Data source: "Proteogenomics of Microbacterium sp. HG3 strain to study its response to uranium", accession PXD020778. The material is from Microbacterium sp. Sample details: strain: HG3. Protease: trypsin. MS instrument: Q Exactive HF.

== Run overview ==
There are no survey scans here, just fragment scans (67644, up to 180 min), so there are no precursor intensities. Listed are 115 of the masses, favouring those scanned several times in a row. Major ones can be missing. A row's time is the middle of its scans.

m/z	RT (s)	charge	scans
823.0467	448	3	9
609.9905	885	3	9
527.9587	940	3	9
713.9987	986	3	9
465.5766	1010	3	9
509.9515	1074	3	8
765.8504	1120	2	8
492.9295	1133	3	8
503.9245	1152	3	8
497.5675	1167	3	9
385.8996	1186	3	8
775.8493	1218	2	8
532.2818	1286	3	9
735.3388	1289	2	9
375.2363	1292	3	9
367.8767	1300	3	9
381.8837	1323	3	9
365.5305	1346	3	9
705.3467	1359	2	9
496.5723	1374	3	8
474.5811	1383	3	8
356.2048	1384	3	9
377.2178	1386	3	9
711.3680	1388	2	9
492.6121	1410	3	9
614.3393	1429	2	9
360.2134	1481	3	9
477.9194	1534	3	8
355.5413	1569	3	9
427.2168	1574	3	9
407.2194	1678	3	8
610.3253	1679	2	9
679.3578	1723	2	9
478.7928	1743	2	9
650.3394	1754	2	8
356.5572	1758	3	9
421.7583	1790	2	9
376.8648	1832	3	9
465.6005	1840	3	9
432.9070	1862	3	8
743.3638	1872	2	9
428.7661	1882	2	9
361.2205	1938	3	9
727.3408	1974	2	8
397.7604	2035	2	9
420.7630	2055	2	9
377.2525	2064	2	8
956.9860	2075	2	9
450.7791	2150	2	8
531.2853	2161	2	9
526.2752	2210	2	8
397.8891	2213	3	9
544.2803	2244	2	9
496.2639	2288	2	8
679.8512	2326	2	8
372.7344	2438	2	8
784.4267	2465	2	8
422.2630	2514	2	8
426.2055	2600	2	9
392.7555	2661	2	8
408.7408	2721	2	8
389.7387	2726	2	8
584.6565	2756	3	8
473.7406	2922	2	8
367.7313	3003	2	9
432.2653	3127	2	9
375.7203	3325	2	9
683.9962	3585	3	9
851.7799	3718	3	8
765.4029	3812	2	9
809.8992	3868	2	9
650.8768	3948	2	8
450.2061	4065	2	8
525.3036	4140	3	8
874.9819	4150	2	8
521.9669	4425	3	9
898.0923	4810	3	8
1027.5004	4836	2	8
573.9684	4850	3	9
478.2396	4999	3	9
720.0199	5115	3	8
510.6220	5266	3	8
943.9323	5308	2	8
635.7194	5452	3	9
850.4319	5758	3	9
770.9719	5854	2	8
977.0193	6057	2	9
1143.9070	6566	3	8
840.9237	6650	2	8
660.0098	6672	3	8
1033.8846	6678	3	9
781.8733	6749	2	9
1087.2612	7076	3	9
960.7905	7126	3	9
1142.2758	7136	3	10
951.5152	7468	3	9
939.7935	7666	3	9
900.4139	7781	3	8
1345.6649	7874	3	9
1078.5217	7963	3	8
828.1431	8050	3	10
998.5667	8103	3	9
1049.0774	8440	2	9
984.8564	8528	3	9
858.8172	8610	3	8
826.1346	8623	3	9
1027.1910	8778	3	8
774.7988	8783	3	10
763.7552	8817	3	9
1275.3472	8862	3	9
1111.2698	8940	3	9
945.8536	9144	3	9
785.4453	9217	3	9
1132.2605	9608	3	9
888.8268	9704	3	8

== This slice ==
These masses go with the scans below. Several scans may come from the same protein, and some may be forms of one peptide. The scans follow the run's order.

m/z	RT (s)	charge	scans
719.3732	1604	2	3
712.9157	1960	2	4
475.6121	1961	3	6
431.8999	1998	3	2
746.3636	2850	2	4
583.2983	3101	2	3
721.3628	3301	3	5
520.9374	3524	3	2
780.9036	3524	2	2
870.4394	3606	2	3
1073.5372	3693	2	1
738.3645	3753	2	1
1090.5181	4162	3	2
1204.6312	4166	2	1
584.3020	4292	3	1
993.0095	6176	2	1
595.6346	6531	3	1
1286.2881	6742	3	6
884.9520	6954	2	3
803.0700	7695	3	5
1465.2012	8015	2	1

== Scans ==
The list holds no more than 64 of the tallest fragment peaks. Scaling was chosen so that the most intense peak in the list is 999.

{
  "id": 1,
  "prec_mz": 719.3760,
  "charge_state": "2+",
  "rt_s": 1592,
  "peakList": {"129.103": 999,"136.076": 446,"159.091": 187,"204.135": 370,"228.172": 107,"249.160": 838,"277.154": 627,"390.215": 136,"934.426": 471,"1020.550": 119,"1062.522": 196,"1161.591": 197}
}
Peptide candidates:
  YIVKNTAEEWGK: highly likely, 90%
Protein: Type I glutamate--ammonia ligase (glnA, A0ACD4BAB0, Microbacterium maritypicum)
Annotated peaks: 129.103 is y1-H2O+, 136.076 is imm. Y, 159.091 is imm. W, 204.135 is y2+, 228.172 is VK internal, 249.160 is a2+, 277.154 is b2+, 390.215 is y3+, 934.426 is y8+, 1062.522 is y9+, 1161.591 is y10+

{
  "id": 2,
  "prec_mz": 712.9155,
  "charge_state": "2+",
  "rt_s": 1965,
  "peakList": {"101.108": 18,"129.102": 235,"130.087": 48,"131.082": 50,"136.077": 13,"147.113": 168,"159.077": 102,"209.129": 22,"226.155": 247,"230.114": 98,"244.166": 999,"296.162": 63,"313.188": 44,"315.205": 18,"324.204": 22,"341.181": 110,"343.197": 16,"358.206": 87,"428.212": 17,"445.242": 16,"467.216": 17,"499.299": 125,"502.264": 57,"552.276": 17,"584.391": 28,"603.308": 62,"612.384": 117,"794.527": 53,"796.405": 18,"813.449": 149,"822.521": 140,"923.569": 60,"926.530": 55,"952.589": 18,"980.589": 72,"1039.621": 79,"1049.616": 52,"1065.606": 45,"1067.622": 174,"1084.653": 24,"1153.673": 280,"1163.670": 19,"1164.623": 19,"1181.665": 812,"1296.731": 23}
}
Peptide candidates:
  SAAIRIPITGSNPK: almost certain, 99%
Protein: Type I glutamate--ammonia ligase (glnA, A0ACD4BAB0, Microbacterium maritypicum)
Annotated peaks: 101.108 is imm. K, 129.102 is y1-H2O+, 130.087 is y1-NH3+, 131.082 is a2+, 147.113 is y1+, 159.077 is b2+, 226.155 is y2-H2O+, 230.114 is b3+, 244.166 is y2+, 315.205 is a4+, 341.181 is y3-NH3+, 343.197 is b4+, 358.206 is y3+, 428.212 is y4-NH3+, 445.242 is y4+, 499.299 is b5+, 502.264 is y5+, 584.391 is a6+, 603.308 is y6+, 612.384 is b6+, 794.527 is a8+, 813.449 is y8+, 822.521 is b8+, 923.569 is b9+, 926.530 is y9+, 952.589 is a10+, 980.589 is b10+, 1039.621 is a11+, 1049.616 is b11-H2O+, 1065.606 is y10-NH3+, 1067.622 is b11+, 1153.673 is a12+, 1181.665 is b12+

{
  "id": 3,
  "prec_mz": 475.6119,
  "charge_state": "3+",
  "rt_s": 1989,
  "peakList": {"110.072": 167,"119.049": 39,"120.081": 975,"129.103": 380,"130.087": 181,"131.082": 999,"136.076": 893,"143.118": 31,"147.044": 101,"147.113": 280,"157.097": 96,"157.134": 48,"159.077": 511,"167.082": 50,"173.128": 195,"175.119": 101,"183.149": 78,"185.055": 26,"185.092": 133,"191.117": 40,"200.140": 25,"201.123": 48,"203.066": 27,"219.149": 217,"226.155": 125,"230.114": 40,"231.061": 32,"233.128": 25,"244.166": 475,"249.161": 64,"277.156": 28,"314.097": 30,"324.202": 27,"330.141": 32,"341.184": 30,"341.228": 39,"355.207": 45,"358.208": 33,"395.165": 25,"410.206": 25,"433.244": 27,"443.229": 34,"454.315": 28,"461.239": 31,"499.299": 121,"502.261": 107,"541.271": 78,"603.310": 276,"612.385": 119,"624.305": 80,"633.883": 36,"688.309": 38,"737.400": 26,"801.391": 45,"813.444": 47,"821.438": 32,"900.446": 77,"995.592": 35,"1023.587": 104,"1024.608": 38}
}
The same neutral mass as scan 2, in a different charge state and at about the same time. Shared peaks include scan 2's b5+, b6+, y1+, y2+, y3+, y5+, y6+ and y8+.
Peptide candidates:
  SAAIRIPITGSNPK: almost certain, 99%
Protein: Type I glutamate--ammonia ligase (glnA, A0ACD4BAB0, Microbacterium maritypicum)
Annotated peaks: 129.103 is y1-H2O+, 130.087 is y1-NH3+, 131.082 is a2+, 147.113 is y1+, 159.077 is b2+, 226.155 is y2-H2O+, 230.114 is b3+, 244.166 is y2+, 341.184 is y3-NH3+, 341.228 is AIR internal, 358.208 is y3+, 454.315 is AIRI internal, 499.299 is b5+, 502.261 is y5+, 603.310 is y6+, 612.385 is b6+, 633.883 is y12++, 813.444 is y8+
Probable co-eluting peptide: YPSIYLM[+15.9949]GEHAK (3+, m/z 475.57): 355.207 is y3+, 461.239 is b4+, 541.271 is y5+, 624.305 is b5+, 688.309 is y6+, 801.391 is y7+

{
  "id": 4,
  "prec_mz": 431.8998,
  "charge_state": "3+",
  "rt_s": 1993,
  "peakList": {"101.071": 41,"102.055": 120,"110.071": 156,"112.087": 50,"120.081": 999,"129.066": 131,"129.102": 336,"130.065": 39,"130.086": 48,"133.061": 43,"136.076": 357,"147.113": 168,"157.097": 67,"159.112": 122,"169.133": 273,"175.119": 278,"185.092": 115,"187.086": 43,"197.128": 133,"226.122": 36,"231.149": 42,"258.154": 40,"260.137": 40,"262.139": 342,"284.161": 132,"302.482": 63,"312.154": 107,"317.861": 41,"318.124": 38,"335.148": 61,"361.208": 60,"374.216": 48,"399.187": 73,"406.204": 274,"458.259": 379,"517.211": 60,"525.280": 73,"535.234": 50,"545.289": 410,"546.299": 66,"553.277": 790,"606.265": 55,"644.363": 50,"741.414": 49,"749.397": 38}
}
Peptide candidates:
  KGGYFPVSPVDK: almost certain, 99%
Protein: Type I glutamate--ammonia ligase (glnA, A0ACD4BAB0, Microbacterium maritypicum)
Annotated peaks: 120.081 is imm. F, 129.102 is y1-H2O+, 130.086 is y1-NH3+, 136.076 is imm. Y, 147.113 is y1+, 157.097 is SP-CO internal, 169.133 is PV-CO internal, 185.092 is SP internal, 197.128 is PV internal, 226.122 is b3-NH3+, 262.139 is y2+, 284.161 is PVS internal, 312.154 is PVD internal, 361.208 is y3+, 399.187 is SPVD internal, 406.204 is b4+, 458.259 is y4+, 525.280 is a5+, 545.289 is y5+, 553.277 is b5+, 644.363 is y6+, 741.414 is y7+, 749.397 is b7+

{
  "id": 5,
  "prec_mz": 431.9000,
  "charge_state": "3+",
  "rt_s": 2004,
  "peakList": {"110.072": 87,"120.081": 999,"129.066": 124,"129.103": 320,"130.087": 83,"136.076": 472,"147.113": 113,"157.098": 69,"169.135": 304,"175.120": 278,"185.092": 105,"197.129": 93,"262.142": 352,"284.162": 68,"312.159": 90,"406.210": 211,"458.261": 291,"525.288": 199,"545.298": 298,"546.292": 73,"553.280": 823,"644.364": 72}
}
Same precursor as scan 4 and at about the same time. Shared peaks include that scan's b4+, b5+, y1+, y2+, y4+, y5+ and y6+.
Peptide candidates:
  KGGYFPVSPVDK: almost certain, 99%
Protein: Type I glutamate--ammonia ligase (glnA, A0ACD4BAB0, Microbacterium maritypicum)
Annotated peaks: 120.081 is imm. F, 129.103 is y1-H2O+, 130.087 is y1-NH3+, 136.076 is imm. Y, 147.113 is y1+, 157.098 is SP-CO internal, 169.135 is PV-CO internal, 185.092 is SP internal, 197.129 is PV internal, 262.142 is y2+, 284.162 is PVS internal, 312.159 is PVD internal, 406.210 is b4+, 458.261 is y4+, 525.288 is a5+, 545.298 is y5+, 553.280 is b5+, 644.364 is y6+

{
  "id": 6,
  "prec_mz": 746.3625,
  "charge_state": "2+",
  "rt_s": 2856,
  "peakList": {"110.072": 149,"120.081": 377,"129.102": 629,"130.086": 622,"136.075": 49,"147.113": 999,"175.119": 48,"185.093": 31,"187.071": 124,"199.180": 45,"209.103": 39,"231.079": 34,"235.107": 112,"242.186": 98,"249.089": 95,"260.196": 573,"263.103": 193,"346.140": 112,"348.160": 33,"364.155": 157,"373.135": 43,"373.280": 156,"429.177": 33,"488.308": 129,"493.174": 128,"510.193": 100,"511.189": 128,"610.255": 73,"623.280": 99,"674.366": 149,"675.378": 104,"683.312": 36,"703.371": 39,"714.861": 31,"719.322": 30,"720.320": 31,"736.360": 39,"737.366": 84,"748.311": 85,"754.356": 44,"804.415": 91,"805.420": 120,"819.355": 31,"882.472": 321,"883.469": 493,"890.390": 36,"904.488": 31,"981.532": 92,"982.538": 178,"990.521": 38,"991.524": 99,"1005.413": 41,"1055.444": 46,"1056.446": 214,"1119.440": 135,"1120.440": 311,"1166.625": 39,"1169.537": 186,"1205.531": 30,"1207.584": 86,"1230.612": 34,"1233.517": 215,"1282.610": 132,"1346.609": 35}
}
Peptide candidates:
  FDTM[+15.9949]VHAADDILK: almost certain, 99%
Protein: Type I glutamate--ammonia ligase (glnA, A0ACD4BAB0, Microbacterium maritypicum)
Annotated peaks: 110.072 is imm. H, 120.081 is imm. F, 129.102 is y1-H2O+, 130.086 is y1-NH3+, 147.113 is y1+, 187.071 is AD internal, 209.103 is HA internal, 231.079 is TM[+15.9949]-H2O internal, 235.107 is a2+, 242.186 is y2-H2O+, 249.089 is TM[+15.9949] internal, 260.196 is y2+, 263.103 is b2+, 346.140 is b3-H2O+, 348.160 is TM[+15.9949]V internal, 364.155 is b3+, 373.135 is AADD internal, 373.280 is y3+, 488.308 is y4+, 493.174 is b4-H2O+, 511.189 is b4+, 610.255 is b5+, 674.366 is y6+, 683.312 is b6-CH4SO+, 737.366 is p-H2O++, 754.356 is b7-CH4SO+, 882.472 is y8+, 981.532 is y9+, 1055.444 is b10-CH4SO+, 1119.440 is b10+

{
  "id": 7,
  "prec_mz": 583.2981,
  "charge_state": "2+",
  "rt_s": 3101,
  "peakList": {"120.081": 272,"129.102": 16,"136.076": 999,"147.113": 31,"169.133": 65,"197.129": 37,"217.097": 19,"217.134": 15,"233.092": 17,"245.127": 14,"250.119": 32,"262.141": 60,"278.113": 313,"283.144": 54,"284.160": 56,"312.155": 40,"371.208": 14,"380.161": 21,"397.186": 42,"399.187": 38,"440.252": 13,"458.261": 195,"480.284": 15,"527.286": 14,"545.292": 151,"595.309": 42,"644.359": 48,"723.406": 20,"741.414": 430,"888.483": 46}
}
Against scan 4, this peptide measures about 128.10 Da lighter. Shared peaks include that scan's y1+, y2+, y4+, y5+, y6+ and y7+. Moved by the same mass: that scan's b4+ to 278.113 (b3+ here).
Peptide candidates:
  GGYFPVSPVDK: almost certain, 99%
Protein: Type I glutamate--ammonia ligase (glnA, A0ACD4BAB0, Microbacterium maritypicum)
Annotated peaks: 120.081 is imm. F, 129.102 is y1-H2O+, 136.076 is imm. Y, 147.113 is y1+, 169.133 is PV-CO internal, 197.129 is PV internal, 217.134 is FP-CO internal, 245.127 is FP internal, 250.119 is a3+, 262.141 is y2+, 278.113 is b3+, 284.160 is PVS internal, 312.155 is PVD internal, 371.208 is y7++, 399.187 is SPVD internal, 440.252 is y4-H2O+, 458.261 is y4+, 480.284 is PVSPV internal, 527.286 is y5-H2O+, 545.292 is y5+, 595.309 is PVSPVD internal, 644.359 is y6+, 723.406 is y7-H2O+, 741.414 is y7+, 888.483 is y8+

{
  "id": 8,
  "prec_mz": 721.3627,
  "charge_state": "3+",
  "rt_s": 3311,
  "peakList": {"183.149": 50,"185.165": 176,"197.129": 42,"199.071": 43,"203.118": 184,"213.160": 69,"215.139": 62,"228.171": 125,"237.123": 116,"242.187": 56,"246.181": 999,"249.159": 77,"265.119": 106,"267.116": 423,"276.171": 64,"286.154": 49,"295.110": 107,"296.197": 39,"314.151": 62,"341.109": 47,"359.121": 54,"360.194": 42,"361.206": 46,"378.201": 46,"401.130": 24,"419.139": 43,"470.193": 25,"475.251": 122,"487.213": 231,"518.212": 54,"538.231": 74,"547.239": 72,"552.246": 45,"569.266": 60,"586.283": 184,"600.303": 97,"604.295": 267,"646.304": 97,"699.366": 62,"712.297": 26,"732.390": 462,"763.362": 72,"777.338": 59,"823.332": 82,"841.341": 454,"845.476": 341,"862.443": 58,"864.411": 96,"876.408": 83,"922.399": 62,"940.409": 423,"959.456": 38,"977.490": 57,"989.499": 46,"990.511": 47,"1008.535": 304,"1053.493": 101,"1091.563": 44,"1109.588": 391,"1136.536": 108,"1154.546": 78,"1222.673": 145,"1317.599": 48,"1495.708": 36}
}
Peptide candidates:
  M[+15.9949]FKDSSEVLTYIKENDVK: almost certain, 99%
Protein: Type I glutamate--ammonia ligase (glnA, A0ACD4BAB0, Microbacterium maritypicum)
Annotated peaks: 185.165 is VL-CO internal, 197.129 is LT-H2O internal, 213.160 is VL internal, 215.139 is LT internal, 228.171 is y2-H2O+, 237.123 is TY-CO internal, 242.187 is IK internal, 246.181 is y2+, 265.119 is TY internal, 267.116 is a2+, 276.171 is FK internal, 295.110 is b2+, 341.109 is END-H2O internal, 359.121 is END internal, 360.194 is LTY-H2O internal, 361.206 is y3+, 378.201 is LTY internal, 419.139 is DSSE internal, 475.251 is y4+, 487.213 is KEND internal, 538.231 is b4+, 569.266 is b10-NH3++, 586.283 is y5-H2O+, 604.295 is y5+, 712.297 is b6+, 732.390 is y6+, 777.338 is b7-CH4SO+, 823.332 is b7-H2O+, 841.341 is b7+, 845.476 is y7+, 876.408 is b8-CH4SO+, 922.399 is b8-H2O+, 940.409 is b8+, 989.499 is b9-CH4SO+, 1008.535 is y8+, 1053.493 is b9+, 1091.563 is y9-H2O+, 1109.588 is y9+, 1136.536 is b10-H2O+, 1154.546 is b10+, 1222.673 is y10+, 1317.599 is b11+

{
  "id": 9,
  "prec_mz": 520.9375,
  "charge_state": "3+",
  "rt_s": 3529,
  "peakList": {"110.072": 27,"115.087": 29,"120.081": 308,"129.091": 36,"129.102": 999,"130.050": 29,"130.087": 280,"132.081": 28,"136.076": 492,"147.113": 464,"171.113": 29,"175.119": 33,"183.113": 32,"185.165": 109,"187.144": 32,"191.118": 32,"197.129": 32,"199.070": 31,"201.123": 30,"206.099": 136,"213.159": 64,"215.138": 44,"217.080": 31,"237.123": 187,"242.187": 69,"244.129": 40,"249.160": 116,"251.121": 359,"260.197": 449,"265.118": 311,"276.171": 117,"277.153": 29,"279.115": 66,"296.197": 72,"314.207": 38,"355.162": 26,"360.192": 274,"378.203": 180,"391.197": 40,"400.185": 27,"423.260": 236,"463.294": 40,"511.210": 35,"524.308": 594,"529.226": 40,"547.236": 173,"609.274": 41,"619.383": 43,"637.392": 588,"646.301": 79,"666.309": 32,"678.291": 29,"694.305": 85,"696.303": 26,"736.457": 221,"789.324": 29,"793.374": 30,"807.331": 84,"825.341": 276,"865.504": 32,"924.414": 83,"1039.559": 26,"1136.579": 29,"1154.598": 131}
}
Peptide candidates:
  MFKDSSEVLTYIK: almost certain, 99%
Protein: Type I glutamate--ammonia ligase (glnA, A0ACD4BAB0, Microbacterium maritypicum)
Annotated peaks: 120.081 is imm. F, 129.102 is y1-H2O+, 130.087 is y1-NH3+, 136.076 is imm. Y, 147.113 is y1+, 185.165 is VL-CO internal, 187.144 is LT-CO internal, 197.129 is LT-H2O internal, 199.070 is SE-H2O internal, 213.159 is VL internal, 215.138 is LT internal, 217.080 is SE internal, 237.123 is TY-CO internal, 242.187 is y2-H2O+, 244.129 is KD internal, 249.160 is YI-CO internal, 251.121 is a2+, 260.197 is y2+, 265.118 is TY internal, 276.171 is FK internal, 277.153 is YI internal, 279.115 is b2+, 296.197 is VLT-H2O internal, 314.207 is VLT internal, 360.192 is LTY-H2O internal, 378.203 is LTY internal, 391.197 is FKD internal, 423.260 is y3+, 524.308 is y4+, 609.274 is b5+, 619.383 is y5-H2O+, 637.392 is y5+, 678.291 is b6-H2O+, 696.303 is b6+, 736.457 is y6+, 807.331 is b7-H2O+, 825.341 is b7+, 865.504 is y7+, 924.414 is b8+, 1039.559 is y9+, 1136.579 is y10-H2O+, 1154.598 is y10+

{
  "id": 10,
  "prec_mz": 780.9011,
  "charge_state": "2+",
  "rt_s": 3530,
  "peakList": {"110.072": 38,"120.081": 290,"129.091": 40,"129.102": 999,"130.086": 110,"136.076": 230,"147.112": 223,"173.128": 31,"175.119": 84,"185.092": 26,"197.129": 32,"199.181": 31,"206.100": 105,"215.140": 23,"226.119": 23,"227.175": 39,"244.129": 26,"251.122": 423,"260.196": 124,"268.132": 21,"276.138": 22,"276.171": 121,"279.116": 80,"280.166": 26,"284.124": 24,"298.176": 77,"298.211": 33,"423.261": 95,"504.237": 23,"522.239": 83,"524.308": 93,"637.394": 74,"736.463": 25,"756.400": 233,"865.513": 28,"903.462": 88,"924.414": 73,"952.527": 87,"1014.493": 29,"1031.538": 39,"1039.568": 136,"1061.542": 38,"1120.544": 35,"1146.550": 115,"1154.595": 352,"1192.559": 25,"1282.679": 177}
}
Same neutral mass as scan 9, at another charge and at about the same time. Recurring here: scan 9's y2+, y3+, y4+, y5+, y6+, y7+, y9+ and y10+.
Peptide candidates:
  MFKDSSEVLTYIK: almost certain, 99%
Protein: Type I glutamate--ammonia ligase (glnA, A0ACD4BAB0, Microbacterium maritypicum)
Annotated peaks: 120.081 is imm. F, 129.102 is y1-H2O+, 130.086 is y1-NH3+, 136.076 is imm. Y, 147.112 is y1+, 197.129 is LT-H2O internal, 215.140 is LT internal, 244.129 is KD internal, 251.122 is a2+, 260.196 is y2+, 276.171 is FK internal, 279.116 is b2+, 423.261 is y3+, 522.239 is b4+, 524.308 is y4+, 637.394 is y5+, 736.463 is y6+, 865.513 is y7+, 924.414 is b8+, 952.527 is y8+, 1039.568 is y9+, 1120.544 is b10-H2O+, 1154.595 is y10+, 1282.679 is y11+

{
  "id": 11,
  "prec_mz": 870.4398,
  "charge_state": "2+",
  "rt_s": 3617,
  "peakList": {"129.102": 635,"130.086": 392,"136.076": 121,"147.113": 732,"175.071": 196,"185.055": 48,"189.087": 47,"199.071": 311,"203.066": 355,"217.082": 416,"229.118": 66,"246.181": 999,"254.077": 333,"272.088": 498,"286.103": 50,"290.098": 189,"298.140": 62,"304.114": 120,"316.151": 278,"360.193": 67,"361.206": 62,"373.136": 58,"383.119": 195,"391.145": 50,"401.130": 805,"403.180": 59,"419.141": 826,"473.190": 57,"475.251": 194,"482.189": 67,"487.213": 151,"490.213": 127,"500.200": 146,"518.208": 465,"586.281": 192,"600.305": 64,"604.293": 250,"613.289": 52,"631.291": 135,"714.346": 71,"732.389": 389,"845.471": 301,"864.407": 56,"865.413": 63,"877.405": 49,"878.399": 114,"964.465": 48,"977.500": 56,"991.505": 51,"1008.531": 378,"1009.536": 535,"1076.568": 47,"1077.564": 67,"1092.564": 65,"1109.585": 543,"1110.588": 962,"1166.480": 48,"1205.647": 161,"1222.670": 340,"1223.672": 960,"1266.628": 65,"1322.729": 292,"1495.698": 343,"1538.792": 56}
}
Compared with scan 8, this peptide measures about 422.20 Da lighter. Shared peaks include scan 8's y3+, y4+, y5+, y6+, y7+, y8+, y9+ and y10+. Shifted by that mass: scan 8's b6+ to 290.098 (b3+ here), b7+ to 419.141 (b4+ here), b8+ to 518.208 (b5+ here), b9+ to 631.291 (b6+ here).
Peptide candidates:
  DSSEVLTYIKENDVK: almost certain, 99%
Protein: Type I glutamate--ammonia ligase (glnA, A0ACD4BAB0, Microbacterium maritypicum)
Annotated peaks: 129.102 is y1-H2O+, 130.086 is y1-NH3+, 136.076 is imm. Y, 147.113 is y1+, 175.071 is a2+, 185.055 is b2-H2O+, 189.087 is SE-CO internal, 199.071 is SE-H2O internal, 203.066 is b2+, 217.082 is SE internal, 229.118 is EV internal, 246.181 is y2+, 272.088 is b3-H2O+, 286.103 is SSE-H2O internal, 290.098 is b3+, 298.140 is SEV-H2O internal, 304.114 is SSE internal, 316.151 is SEV internal, 361.206 is y3+, 391.145 is a4+, 401.130 is b4-H2O+, 403.180 is SSEV internal, 419.141 is b4+, 475.251 is y4+, 487.213 is KEND internal, 490.213 is a5+, 500.200 is b5-H2O+, 518.208 is b5+, 586.281 is y5-H2O+, 604.293 is y5+, 631.291 is b6+, 732.389 is y6+, 845.471 is y7+, 991.505 is y8-NH3+, 1008.531 is y8+, 1092.564 is y9-NH3+, 1109.585 is y9+, 1205.647 is y10-NH3+, 1222.670 is y10+

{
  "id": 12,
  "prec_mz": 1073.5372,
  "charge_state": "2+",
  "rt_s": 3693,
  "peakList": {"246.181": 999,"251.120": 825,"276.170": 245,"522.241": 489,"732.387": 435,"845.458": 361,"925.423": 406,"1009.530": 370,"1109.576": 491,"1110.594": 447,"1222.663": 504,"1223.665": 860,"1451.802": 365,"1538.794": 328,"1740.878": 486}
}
Against scan 8, the neutral mass is about 16.01 Da lighter. Shared peaks include that scan's y2+, y6+, y7+, y9+ and y10+.
Peptide candidates:
  MFKDSSEVLTYIKENDVK: highly likely, 90%
Protein: Type I glutamate--ammonia ligase (glnA, A0ACD4BAB0, Microbacterium maritypicum)
Annotated peaks: 246.181 is y2+, 251.120 is a2+, 276.170 is FK internal, 522.241 is b4+, 732.387 is y6+, 845.458 is y7+, 1109.576 is y9+, 1222.663 is y10+

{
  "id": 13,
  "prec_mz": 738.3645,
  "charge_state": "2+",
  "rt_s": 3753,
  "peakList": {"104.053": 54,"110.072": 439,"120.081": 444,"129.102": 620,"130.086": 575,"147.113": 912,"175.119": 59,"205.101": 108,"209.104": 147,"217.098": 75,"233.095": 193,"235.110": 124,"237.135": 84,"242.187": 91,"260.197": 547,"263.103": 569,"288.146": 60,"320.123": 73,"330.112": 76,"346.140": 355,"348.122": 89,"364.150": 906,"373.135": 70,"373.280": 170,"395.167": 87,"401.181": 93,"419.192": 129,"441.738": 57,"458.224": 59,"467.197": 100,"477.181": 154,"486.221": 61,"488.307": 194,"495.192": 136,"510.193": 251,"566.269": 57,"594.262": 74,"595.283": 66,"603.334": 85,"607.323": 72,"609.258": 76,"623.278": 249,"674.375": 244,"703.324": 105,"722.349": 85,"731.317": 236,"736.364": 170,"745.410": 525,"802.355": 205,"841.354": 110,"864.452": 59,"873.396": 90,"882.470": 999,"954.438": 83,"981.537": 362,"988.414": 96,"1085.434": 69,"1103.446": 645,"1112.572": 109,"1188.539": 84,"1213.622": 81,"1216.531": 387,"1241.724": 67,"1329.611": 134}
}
Compared with scan 6, this peptide measures about 16.00 Da lighter. Recurring here: scan 6's b3+, y1+, y2+, y3+, y4+, y6+, y8+ and y9+. Shifted by that mass: scan 6's b4+ to 495.192, b5+ to 594.262, b10+ to 1103.446.
Peptide candidates:
  FDTMVHAADDILK: almost certain, 99%
Protein: Type I glutamate--ammonia ligase (glnA, A0ACD4BAB0, Microbacterium maritypicum)
Annotated peaks: 104.053 is imm. M, 110.072 is imm. H, 120.081 is imm. F, 129.102 is y1-H2O+, 130.086 is y1-NH3+, 147.113 is y1+, 205.101 is TM-CO internal, 209.104 is HA internal, 233.095 is TM internal, 235.110 is a2+, 237.135 is VH internal, 242.187 is y2-H2O+, 260.197 is y2+, 263.103 is b2+, 330.112 is DTM-H2O internal, 346.140 is b3-H2O+, 348.122 is DTM internal, 364.150 is b3+, 373.135 is AADD internal, 373.280 is y3+, 395.167 is HAAD internal, 441.738 is y8++, 467.197 is a4+, 477.181 is b4-H2O+, 488.307 is y4+, 495.192 is b4+, 566.269 is a5+, 594.262 is b5+, 603.334 is y5+, 607.323 is y11++, 674.375 is y6+, 703.324 is a6+, 731.317 is b6+, 745.410 is y7+, 802.355 is b7+, 864.452 is y8-H2O+, 873.396 is b8+, 882.470 is y8+, 981.537 is y9+, 988.414 is b9+, 1085.434 is b10-H2O+, 1103.446 is b10+, 1112.572 is y10+, 1188.539 is a11+, 1213.622 is y11+, 1216.531 is b11+, 1329.611 is b12+

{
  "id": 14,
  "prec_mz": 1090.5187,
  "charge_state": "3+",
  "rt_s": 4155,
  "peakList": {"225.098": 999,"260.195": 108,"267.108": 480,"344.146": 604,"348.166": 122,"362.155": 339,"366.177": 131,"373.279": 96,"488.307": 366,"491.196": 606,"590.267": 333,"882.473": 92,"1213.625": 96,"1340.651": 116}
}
Peptide candidates:
  SHHEVGTGGQQEINYRFDTMVHAADDILK with an M+1 precursor: about even, 55%
  SHHEVGTGGQQEIN[+0.9840]YRFDTMVHAADDILK: less likely, 20%
  SHHEVGTGGQQ[+0.9840]EINYRFDTMVHAADDILK: less likely, 5%
  SHHEVGTGGQ[+0.9840]QEINYRFDTMVHAADDILK: less likely, 5%
The 1 Da shift has two readings: isotope or deamidation.
Protein: Type I glutamate--ammonia ligase (glnA, A0ACD4BAB0, Microbacterium maritypicum)
Annotated peaks, assuming the first: 225.098 is b2+, 260.195 is y2+, 267.108 is HE internal, 344.146 is b3-H2O+, 348.166 is HEV-H2O internal, 362.155 is b3+, 366.177 is HEV internal, 373.279 is y3+, 488.307 is y4+, 491.196 is b4+, 590.267 is b5+, 882.473 is y8+, 1213.625 is y11+

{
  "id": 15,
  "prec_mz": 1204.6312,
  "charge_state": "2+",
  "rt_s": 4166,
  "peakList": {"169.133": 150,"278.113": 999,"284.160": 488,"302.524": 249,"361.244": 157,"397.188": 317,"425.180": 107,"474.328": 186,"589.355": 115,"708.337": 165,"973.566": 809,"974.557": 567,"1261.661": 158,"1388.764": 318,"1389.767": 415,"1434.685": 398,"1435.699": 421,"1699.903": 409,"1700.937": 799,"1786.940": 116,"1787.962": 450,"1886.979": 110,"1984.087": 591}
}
Peptide candidates:
  GGYFPVSPVDKTADLRDDITLK with an M+1 precursor: highly likely, 90%
Protein: Type I glutamate--ammonia ligase (glnA, A0ACD4BAB0, Microbacterium maritypicum)
Annotated peaks: 278.113 is b3+, 284.160 is PVS internal, 361.244 is y3+, 397.188 is a4+, 425.180 is b4+, 474.328 is y4+, 589.355 is y5+, 708.337 is b7+, 973.566 is y8+, 1388.764 is y12+, 1389.767 is y12+ 13C, 1434.685 is b14+, 1435.699 is b14+ 13C, 1699.903 is y15+, 1786.940 is y16+

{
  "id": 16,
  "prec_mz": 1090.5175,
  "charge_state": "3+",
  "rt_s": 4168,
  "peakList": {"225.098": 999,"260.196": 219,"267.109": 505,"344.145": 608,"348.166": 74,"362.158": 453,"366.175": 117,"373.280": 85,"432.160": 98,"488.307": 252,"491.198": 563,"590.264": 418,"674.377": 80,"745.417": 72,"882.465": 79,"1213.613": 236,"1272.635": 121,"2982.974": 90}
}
Peptide candidates:
  SHHEVGTGGQQEINYRFDTMVHAADDILK with an M+1 precursor: about even, 40%
  SHHEVGTGGQQEIN[+0.9840]YRFDTMVHAADDILK: less likely, 25%
  SHHEVGTGGQQ[+0.9840]EINYRFDTMVHAADDILK: less likely, 10%
  SHHEVGTGGQ[+0.9840]QEINYRFDTMVHAADDILK: less likely, 10%
The 1 Da shift has two readings: isotope or deamidation.
Protein: Type I glutamate--ammonia ligase (glnA, A0ACD4BAB0, Microbacterium maritypicum)
Annotated peaks, assuming the first: 225.098 is b2+, 260.196 is y2+, 267.109 is HE internal, 344.145 is b3-H2O+, 348.166 is HEV-H2O internal, 362.158 is b3+, 366.175 is HEV internal, 373.280 is y3+, 488.307 is y4+, 491.198 is b4+, 590.264 is b5+, 674.377 is y6+, 882.465 is y8+, 1213.613 is y11+

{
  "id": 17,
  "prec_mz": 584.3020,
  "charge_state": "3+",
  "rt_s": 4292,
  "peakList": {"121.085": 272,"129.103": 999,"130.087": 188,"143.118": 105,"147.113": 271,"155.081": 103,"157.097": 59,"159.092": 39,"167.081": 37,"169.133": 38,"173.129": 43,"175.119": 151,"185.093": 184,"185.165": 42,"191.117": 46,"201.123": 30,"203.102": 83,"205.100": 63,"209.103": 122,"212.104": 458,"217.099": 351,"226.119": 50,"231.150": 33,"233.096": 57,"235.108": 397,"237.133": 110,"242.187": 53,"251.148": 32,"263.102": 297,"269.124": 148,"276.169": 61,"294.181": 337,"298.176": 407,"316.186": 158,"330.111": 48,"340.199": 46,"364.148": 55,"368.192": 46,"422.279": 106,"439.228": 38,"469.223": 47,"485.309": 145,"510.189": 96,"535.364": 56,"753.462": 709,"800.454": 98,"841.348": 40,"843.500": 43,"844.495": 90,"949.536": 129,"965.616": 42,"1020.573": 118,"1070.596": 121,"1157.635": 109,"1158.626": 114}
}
Compared with scan 13, this peptide measures about 275.17 Da heavier. The peaks in common include scan 13's b2+, b3+ and y1+. Shifted by that mass: that scan's y2+ to 535.364 (y4+ here), y6+ to 949.536 (y8+ here), y7+ to 1020.573 (y9+ here), y8+ to 1157.635 (y10+ here).
Peptide candidates:
  FDTMVHAADDILKFK: almost certain, 99%
Protein: Type I glutamate--ammonia ligase (glnA, A0ACD4BAB0, Microbacterium maritypicum)
Annotated peaks: 129.103 is y1-H2O+, 130.087 is y1-NH3+, 147.113 is y1+, 235.108 is a2+, 263.102 is b2+, 276.169 is y2-H2O+, 294.181 is y2+, 364.148 is b3+, 422.279 is y3+, 469.223 is TMVH internal, 535.364 is y4+, 949.536 is y8+, 1020.573 is y9+, 1157.635 is y10+

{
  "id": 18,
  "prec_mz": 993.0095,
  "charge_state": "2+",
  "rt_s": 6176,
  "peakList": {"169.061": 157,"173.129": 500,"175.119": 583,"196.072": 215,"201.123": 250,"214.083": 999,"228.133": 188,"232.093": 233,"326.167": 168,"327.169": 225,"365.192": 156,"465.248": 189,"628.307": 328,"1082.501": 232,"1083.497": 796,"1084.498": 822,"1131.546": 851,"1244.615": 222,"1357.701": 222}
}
Peptide candidates:
  DVLHYLLGAAQVDSDVNR: highly likely, 90%
Annotated peaks: 175.119 is y1+, 465.248 is b4+, 628.307 is b5+, 1131.546 is y11+, 1244.615 is y12+, 1357.701 is y13+

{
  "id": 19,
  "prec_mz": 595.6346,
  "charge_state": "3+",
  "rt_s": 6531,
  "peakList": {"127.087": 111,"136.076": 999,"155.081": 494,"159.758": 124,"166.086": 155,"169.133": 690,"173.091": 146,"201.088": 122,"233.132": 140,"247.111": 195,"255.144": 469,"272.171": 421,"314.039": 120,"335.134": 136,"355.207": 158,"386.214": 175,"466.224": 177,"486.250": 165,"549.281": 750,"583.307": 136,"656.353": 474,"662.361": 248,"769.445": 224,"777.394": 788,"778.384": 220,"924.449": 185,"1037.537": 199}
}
Peptide candidates:
  EASTLVM[+15.9949]LFDIYNPR: about even, 50%
  EASTLVM[+15.9949]IFDIYNPR: about even, 50%
I/L variants: identical fragment masses.
Protein: Type I glutamate--ammonia ligase (glnA, A0ACD4BAB0, Microbacterium maritypicum)
Annotated peaks, assuming the first: 136.076 is imm. Y, 173.091 is a2+, 201.088 is b2+, 247.111 is VM[+15.9949] internal, 255.144 is y2-NH3+, 272.171 is y2+, 386.214 is y3+, 549.281 is y4+, 583.307 is b6-H2O+, 662.361 is y5+, 777.394 is y6+, 924.449 is y7+, 1037.537 is y8+

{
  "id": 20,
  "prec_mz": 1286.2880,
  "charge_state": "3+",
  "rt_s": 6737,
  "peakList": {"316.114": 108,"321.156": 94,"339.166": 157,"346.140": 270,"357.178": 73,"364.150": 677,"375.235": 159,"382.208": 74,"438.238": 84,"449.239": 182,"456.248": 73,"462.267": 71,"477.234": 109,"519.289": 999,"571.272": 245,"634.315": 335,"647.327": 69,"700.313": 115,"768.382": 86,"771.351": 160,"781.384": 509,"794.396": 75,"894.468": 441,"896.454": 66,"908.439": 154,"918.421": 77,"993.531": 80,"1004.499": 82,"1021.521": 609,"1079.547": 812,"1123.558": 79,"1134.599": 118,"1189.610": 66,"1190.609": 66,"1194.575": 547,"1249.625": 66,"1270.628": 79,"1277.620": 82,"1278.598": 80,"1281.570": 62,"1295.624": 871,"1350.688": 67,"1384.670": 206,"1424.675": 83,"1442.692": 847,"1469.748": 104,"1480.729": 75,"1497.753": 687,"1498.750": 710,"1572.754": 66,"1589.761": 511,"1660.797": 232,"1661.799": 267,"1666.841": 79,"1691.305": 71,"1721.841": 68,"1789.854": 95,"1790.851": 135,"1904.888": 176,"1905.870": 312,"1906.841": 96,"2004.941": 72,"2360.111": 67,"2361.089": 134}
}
Peptide candidates:
  FTDLPGVQQHFNIPASTVDEAFFTDGQLFDGSSIR: almost certain, 99%
Protein: Type I glutamate--ammonia ligase (glnA, A0ACD4BAB0, Microbacterium maritypicum)
Annotated peaks: 316.114 is DEA internal, 346.140 is b3-H2O+, 357.178 is PAST internal, 364.150 is b3+, 375.235 is y3+, 382.208 is PGVQ internal, 449.239 is a4+, 456.248 is PASTV internal, 462.267 is y4+, 477.234 is b4+, 519.289 is y5+, 571.272 is PASTVD internal, 634.315 is y6+, 647.327 is PGVQQH internal, 781.384 is y7+, 894.468 is y8+, 1079.547 is y10+, 1123.558 is b10+, 1194.575 is y11+, 1270.628 is b11+, 1277.620 is y12-H2O+, 1278.598 is y12-NH3+, 1295.624 is y12+, 1384.670 is b12+, 1424.675 is y13-H2O+, 1442.692 is y13+, 1469.748 is a13+, 1480.729 is b13-NH3+, 1497.753 is b13+, 1498.750 is b13+ 13C, 1589.761 is y14+, 1660.797 is y15+, 1661.799 is y15+ 13C, 1789.854 is y16+, 1790.851 is y16+ 13C, 2360.111 is y22+

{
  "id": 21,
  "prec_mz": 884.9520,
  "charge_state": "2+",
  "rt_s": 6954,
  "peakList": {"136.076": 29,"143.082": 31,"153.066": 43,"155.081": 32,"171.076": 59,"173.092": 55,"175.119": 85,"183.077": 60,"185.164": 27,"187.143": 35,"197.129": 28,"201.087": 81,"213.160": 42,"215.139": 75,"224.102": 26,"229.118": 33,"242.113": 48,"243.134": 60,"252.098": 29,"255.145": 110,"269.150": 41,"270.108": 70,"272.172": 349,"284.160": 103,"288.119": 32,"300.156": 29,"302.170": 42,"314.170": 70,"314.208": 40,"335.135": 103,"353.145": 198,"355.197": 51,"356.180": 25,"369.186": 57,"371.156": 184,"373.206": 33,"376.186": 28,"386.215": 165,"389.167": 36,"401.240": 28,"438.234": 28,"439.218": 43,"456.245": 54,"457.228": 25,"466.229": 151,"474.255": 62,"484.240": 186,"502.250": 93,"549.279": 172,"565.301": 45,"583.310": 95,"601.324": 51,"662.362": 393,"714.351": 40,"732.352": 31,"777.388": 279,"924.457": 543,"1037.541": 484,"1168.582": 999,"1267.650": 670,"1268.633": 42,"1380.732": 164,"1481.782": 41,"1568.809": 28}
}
Peptide candidates:
  EASTLVMLFDIYNPR: about even, 50%
  EASTLVMIFDIYNPR: about even, 50%
I/L variants: identical fragment masses.
Protein: Type I glutamate--ammonia ligase (glnA, A0ACD4BAB0, Microbacterium maritypicum)
Annotated peaks, assuming the first: 136.076 is imm. Y, 173.092 is a2+, 175.119 is y1+, 183.077 is b2-H2O+, 185.164 is LV-CO internal, 187.143 is TL-CO internal, 197.129 is TL-H2O internal, 201.087 is b2+, 213.160 is LV internal, 215.139 is TL internal, 229.118 is DI internal, 255.145 is y2-NH3+, 270.108 is b3-H2O+, 272.172 is y2+, 284.160 is STL-H2O internal, 288.119 is b3+, 302.170 is STL internal, 314.208 is TLV internal, 369.186 is y3-NH3+, 371.156 is b4-H2O+, 373.206 is ASTL internal, 376.186 is LFD internal, 386.215 is y3+, 389.167 is b4+, 401.240 is STLV internal, 474.255 is a5+, 484.240 is b5-H2O+, 502.250 is b5+, 549.279 is y4+, 583.310 is b6-H2O+, 601.324 is b6+, 662.362 is y5+, 714.351 is b7-H2O+, 732.352 is b7+, 777.388 is y6+, 924.457 is y7+, 1037.541 is y8+, 1168.582 is y9+, 1267.650 is y10+, 1380.732 is y11+, 1481.782 is y12+, 1568.809 is y13+

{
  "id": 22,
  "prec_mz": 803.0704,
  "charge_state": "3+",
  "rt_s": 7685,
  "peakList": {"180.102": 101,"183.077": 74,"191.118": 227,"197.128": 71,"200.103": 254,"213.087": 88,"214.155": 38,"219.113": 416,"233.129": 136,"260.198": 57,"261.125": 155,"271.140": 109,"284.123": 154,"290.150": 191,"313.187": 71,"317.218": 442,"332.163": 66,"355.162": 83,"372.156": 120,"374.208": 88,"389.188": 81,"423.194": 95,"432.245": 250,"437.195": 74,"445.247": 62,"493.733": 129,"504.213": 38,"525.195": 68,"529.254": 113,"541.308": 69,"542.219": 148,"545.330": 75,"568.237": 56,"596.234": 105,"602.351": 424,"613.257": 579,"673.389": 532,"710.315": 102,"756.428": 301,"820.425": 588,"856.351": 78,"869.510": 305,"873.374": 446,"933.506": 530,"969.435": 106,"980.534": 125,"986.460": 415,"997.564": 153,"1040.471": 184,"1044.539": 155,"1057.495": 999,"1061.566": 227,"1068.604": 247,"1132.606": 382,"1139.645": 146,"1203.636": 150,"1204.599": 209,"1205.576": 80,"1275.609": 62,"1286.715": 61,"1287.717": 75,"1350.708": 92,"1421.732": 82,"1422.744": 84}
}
Peptide candidates:
  APDASGNPYLAFAAQLM[+15.9949]AGLDGIK: about even, 50%
  APDASGNPYLAFAAQLM[+15.9949]AGIDGIK: about even, 50%
I/L variants: identical fragment masses.
Protein: Type I glutamate--ammonia ligase (glnA, A0ACD4BAB0, Microbacterium maritypicum)
Annotated peaks, assuming the first: 191.118 is AF-CO internal, 200.103 is AQ internal, 213.087 is PD internal, 219.113 is AF internal, 233.129 is PY-CO internal, 260.198 is y2+, 261.125 is PY internal, 271.140 is AAQ internal, 284.123 is b3+, 290.150 is AFA internal, 313.187 is AQL internal, 317.218 is y3+, 332.163 is LM[+15.9949]A internal, 355.162 is b4+, 374.208 is PYL internal, 389.188 is QLM[+15.9949] internal, 432.245 is y4+, 445.247 is PYLA internal, 542.219 is PDASGN internal, 545.330 is y5+, 596.234 is b7-NH3+, 602.351 is y6+, 613.257 is b7+, 673.389 is y7+, 710.315 is b8+, 756.428 is y8-CH4SO+, 820.425 is y8+, 856.351 is b9-NH3+, 869.510 is y9-CH4SO+, 873.374 is b9+, 933.506 is y9+, 969.435 is b10-NH3+, 986.460 is b10+, 997.564 is y10-CH4SO+, 1040.471 is b11-NH3+, 1044.539 is y10-NH3+, 1057.495 is b11+, 1061.566 is y10+, 1068.604 is y11-CH4SO+, 1132.606 is y11+, 1139.645 is y12-CH4SO+, 1203.636 is y12+, 1275.609 is b13+, 1286.715 is y13-CH4SO+, 1287.717 is y13-CH4SO+ 13C, 1350.708 is y13+

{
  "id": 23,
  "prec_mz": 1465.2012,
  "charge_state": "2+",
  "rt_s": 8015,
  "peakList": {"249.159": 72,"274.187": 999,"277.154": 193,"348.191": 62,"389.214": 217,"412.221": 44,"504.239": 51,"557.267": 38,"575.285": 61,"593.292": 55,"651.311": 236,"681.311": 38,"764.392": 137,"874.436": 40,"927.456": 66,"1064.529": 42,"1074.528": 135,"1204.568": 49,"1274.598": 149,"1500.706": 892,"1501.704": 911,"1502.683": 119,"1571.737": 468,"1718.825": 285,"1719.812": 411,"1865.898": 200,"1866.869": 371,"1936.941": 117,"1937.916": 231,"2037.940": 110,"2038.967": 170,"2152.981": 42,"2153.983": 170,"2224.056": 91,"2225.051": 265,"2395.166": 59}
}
Peptide candidates:
  YLASTGIADTAFFAPEAEFYIFDDVR: almost certain, 99%
Protein: a variant or close relative of Type I glutamate--ammonia ligase (glnA, A0ACD4BAB0, Microbacterium maritypicum)
Annotated peaks: 249.159 is a2+, 274.187 is y2+, 277.154 is b2+, 348.191 is b3+, 389.214 is y3+, 504.239 is y4+, 575.285 is b6-H2O+, 593.292 is b6+, 651.311 is y5+, 764.392 is y6+, 874.436 is b9-H2O+, 927.456 is y7+, 1064.529 is b11+, 1074.528 is y8+, 1274.598 is y10+, 1500.706 is y12+, 1501.704 is y12+ 13C, 1571.737 is y13+, 1718.825 is y14+, 1865.898 is y15+, 1936.941 is y16+, 2037.940 is y17+, 2152.981 is y18+, 2224.056 is y19+

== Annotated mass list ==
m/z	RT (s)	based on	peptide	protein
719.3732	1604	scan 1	YIVKNTAEEWGK	glnA
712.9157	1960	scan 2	SAAIRIPITGSNPK	glnA
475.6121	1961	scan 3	SAAIRIPITGSNPK	glnA
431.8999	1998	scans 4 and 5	KGGYFPVSPVDK	glnA
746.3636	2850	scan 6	FDTM[+15.9949]VHAADDILK	glnA
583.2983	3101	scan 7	GGYFPVSPVDK	glnA
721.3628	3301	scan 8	M[+15.9949]FKDSSEVLTYIKENDVK	glnA
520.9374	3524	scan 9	MFKDSSEVLTYIK	glnA
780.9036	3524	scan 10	MFKDSSEVLTYIK	glnA
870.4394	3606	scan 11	DSSEVLTYIKENDVK	glnA
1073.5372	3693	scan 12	MFKDSSEVLTYIKENDVK	glnA
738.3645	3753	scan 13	FDTMVHAADDILK	glnA
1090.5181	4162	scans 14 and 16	SHHEVGTGGQQEINYRFDTMVHAADDILK with an M+1 precursor (uncertain)	glnA
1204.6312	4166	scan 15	GGYFPVSPVDKTADLRDDITLK with an M+1 precursor	glnA
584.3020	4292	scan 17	FDTMVHAADDILKFK	glnA
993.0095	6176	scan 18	DVLHYLLGAAQVDSDVNR	-
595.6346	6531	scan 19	EASTLVM[+15.9949]LFDIYNPR (I or L uncertain)	glnA
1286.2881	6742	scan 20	FTDLPGVQQHFNIPASTVDEAFFTDGQLFDGSSIR	glnA
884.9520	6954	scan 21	EASTLVMLFDIYNPR (I or L uncertain)	glnA
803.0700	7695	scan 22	APDASGNPYLAFAAQLM[+15.9949]AGLDGIK (I or L uncertain)	glnA
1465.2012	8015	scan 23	YLASTGIADTAFFAPEAEFYIFDDVR	a variant or close relative of glnA

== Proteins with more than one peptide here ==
- Scans 1, 2, 3, 4, 5, 6, 7, 8, 9, 10, 11, 12, 13, 14, 15, 16, 17, 19, 20, 21, 22 and 23: 15 peptides of Type I glutamate--ammonia ligase (glnA, A0ACD4BAB0, Microbacterium maritypicum) or of its close relatives.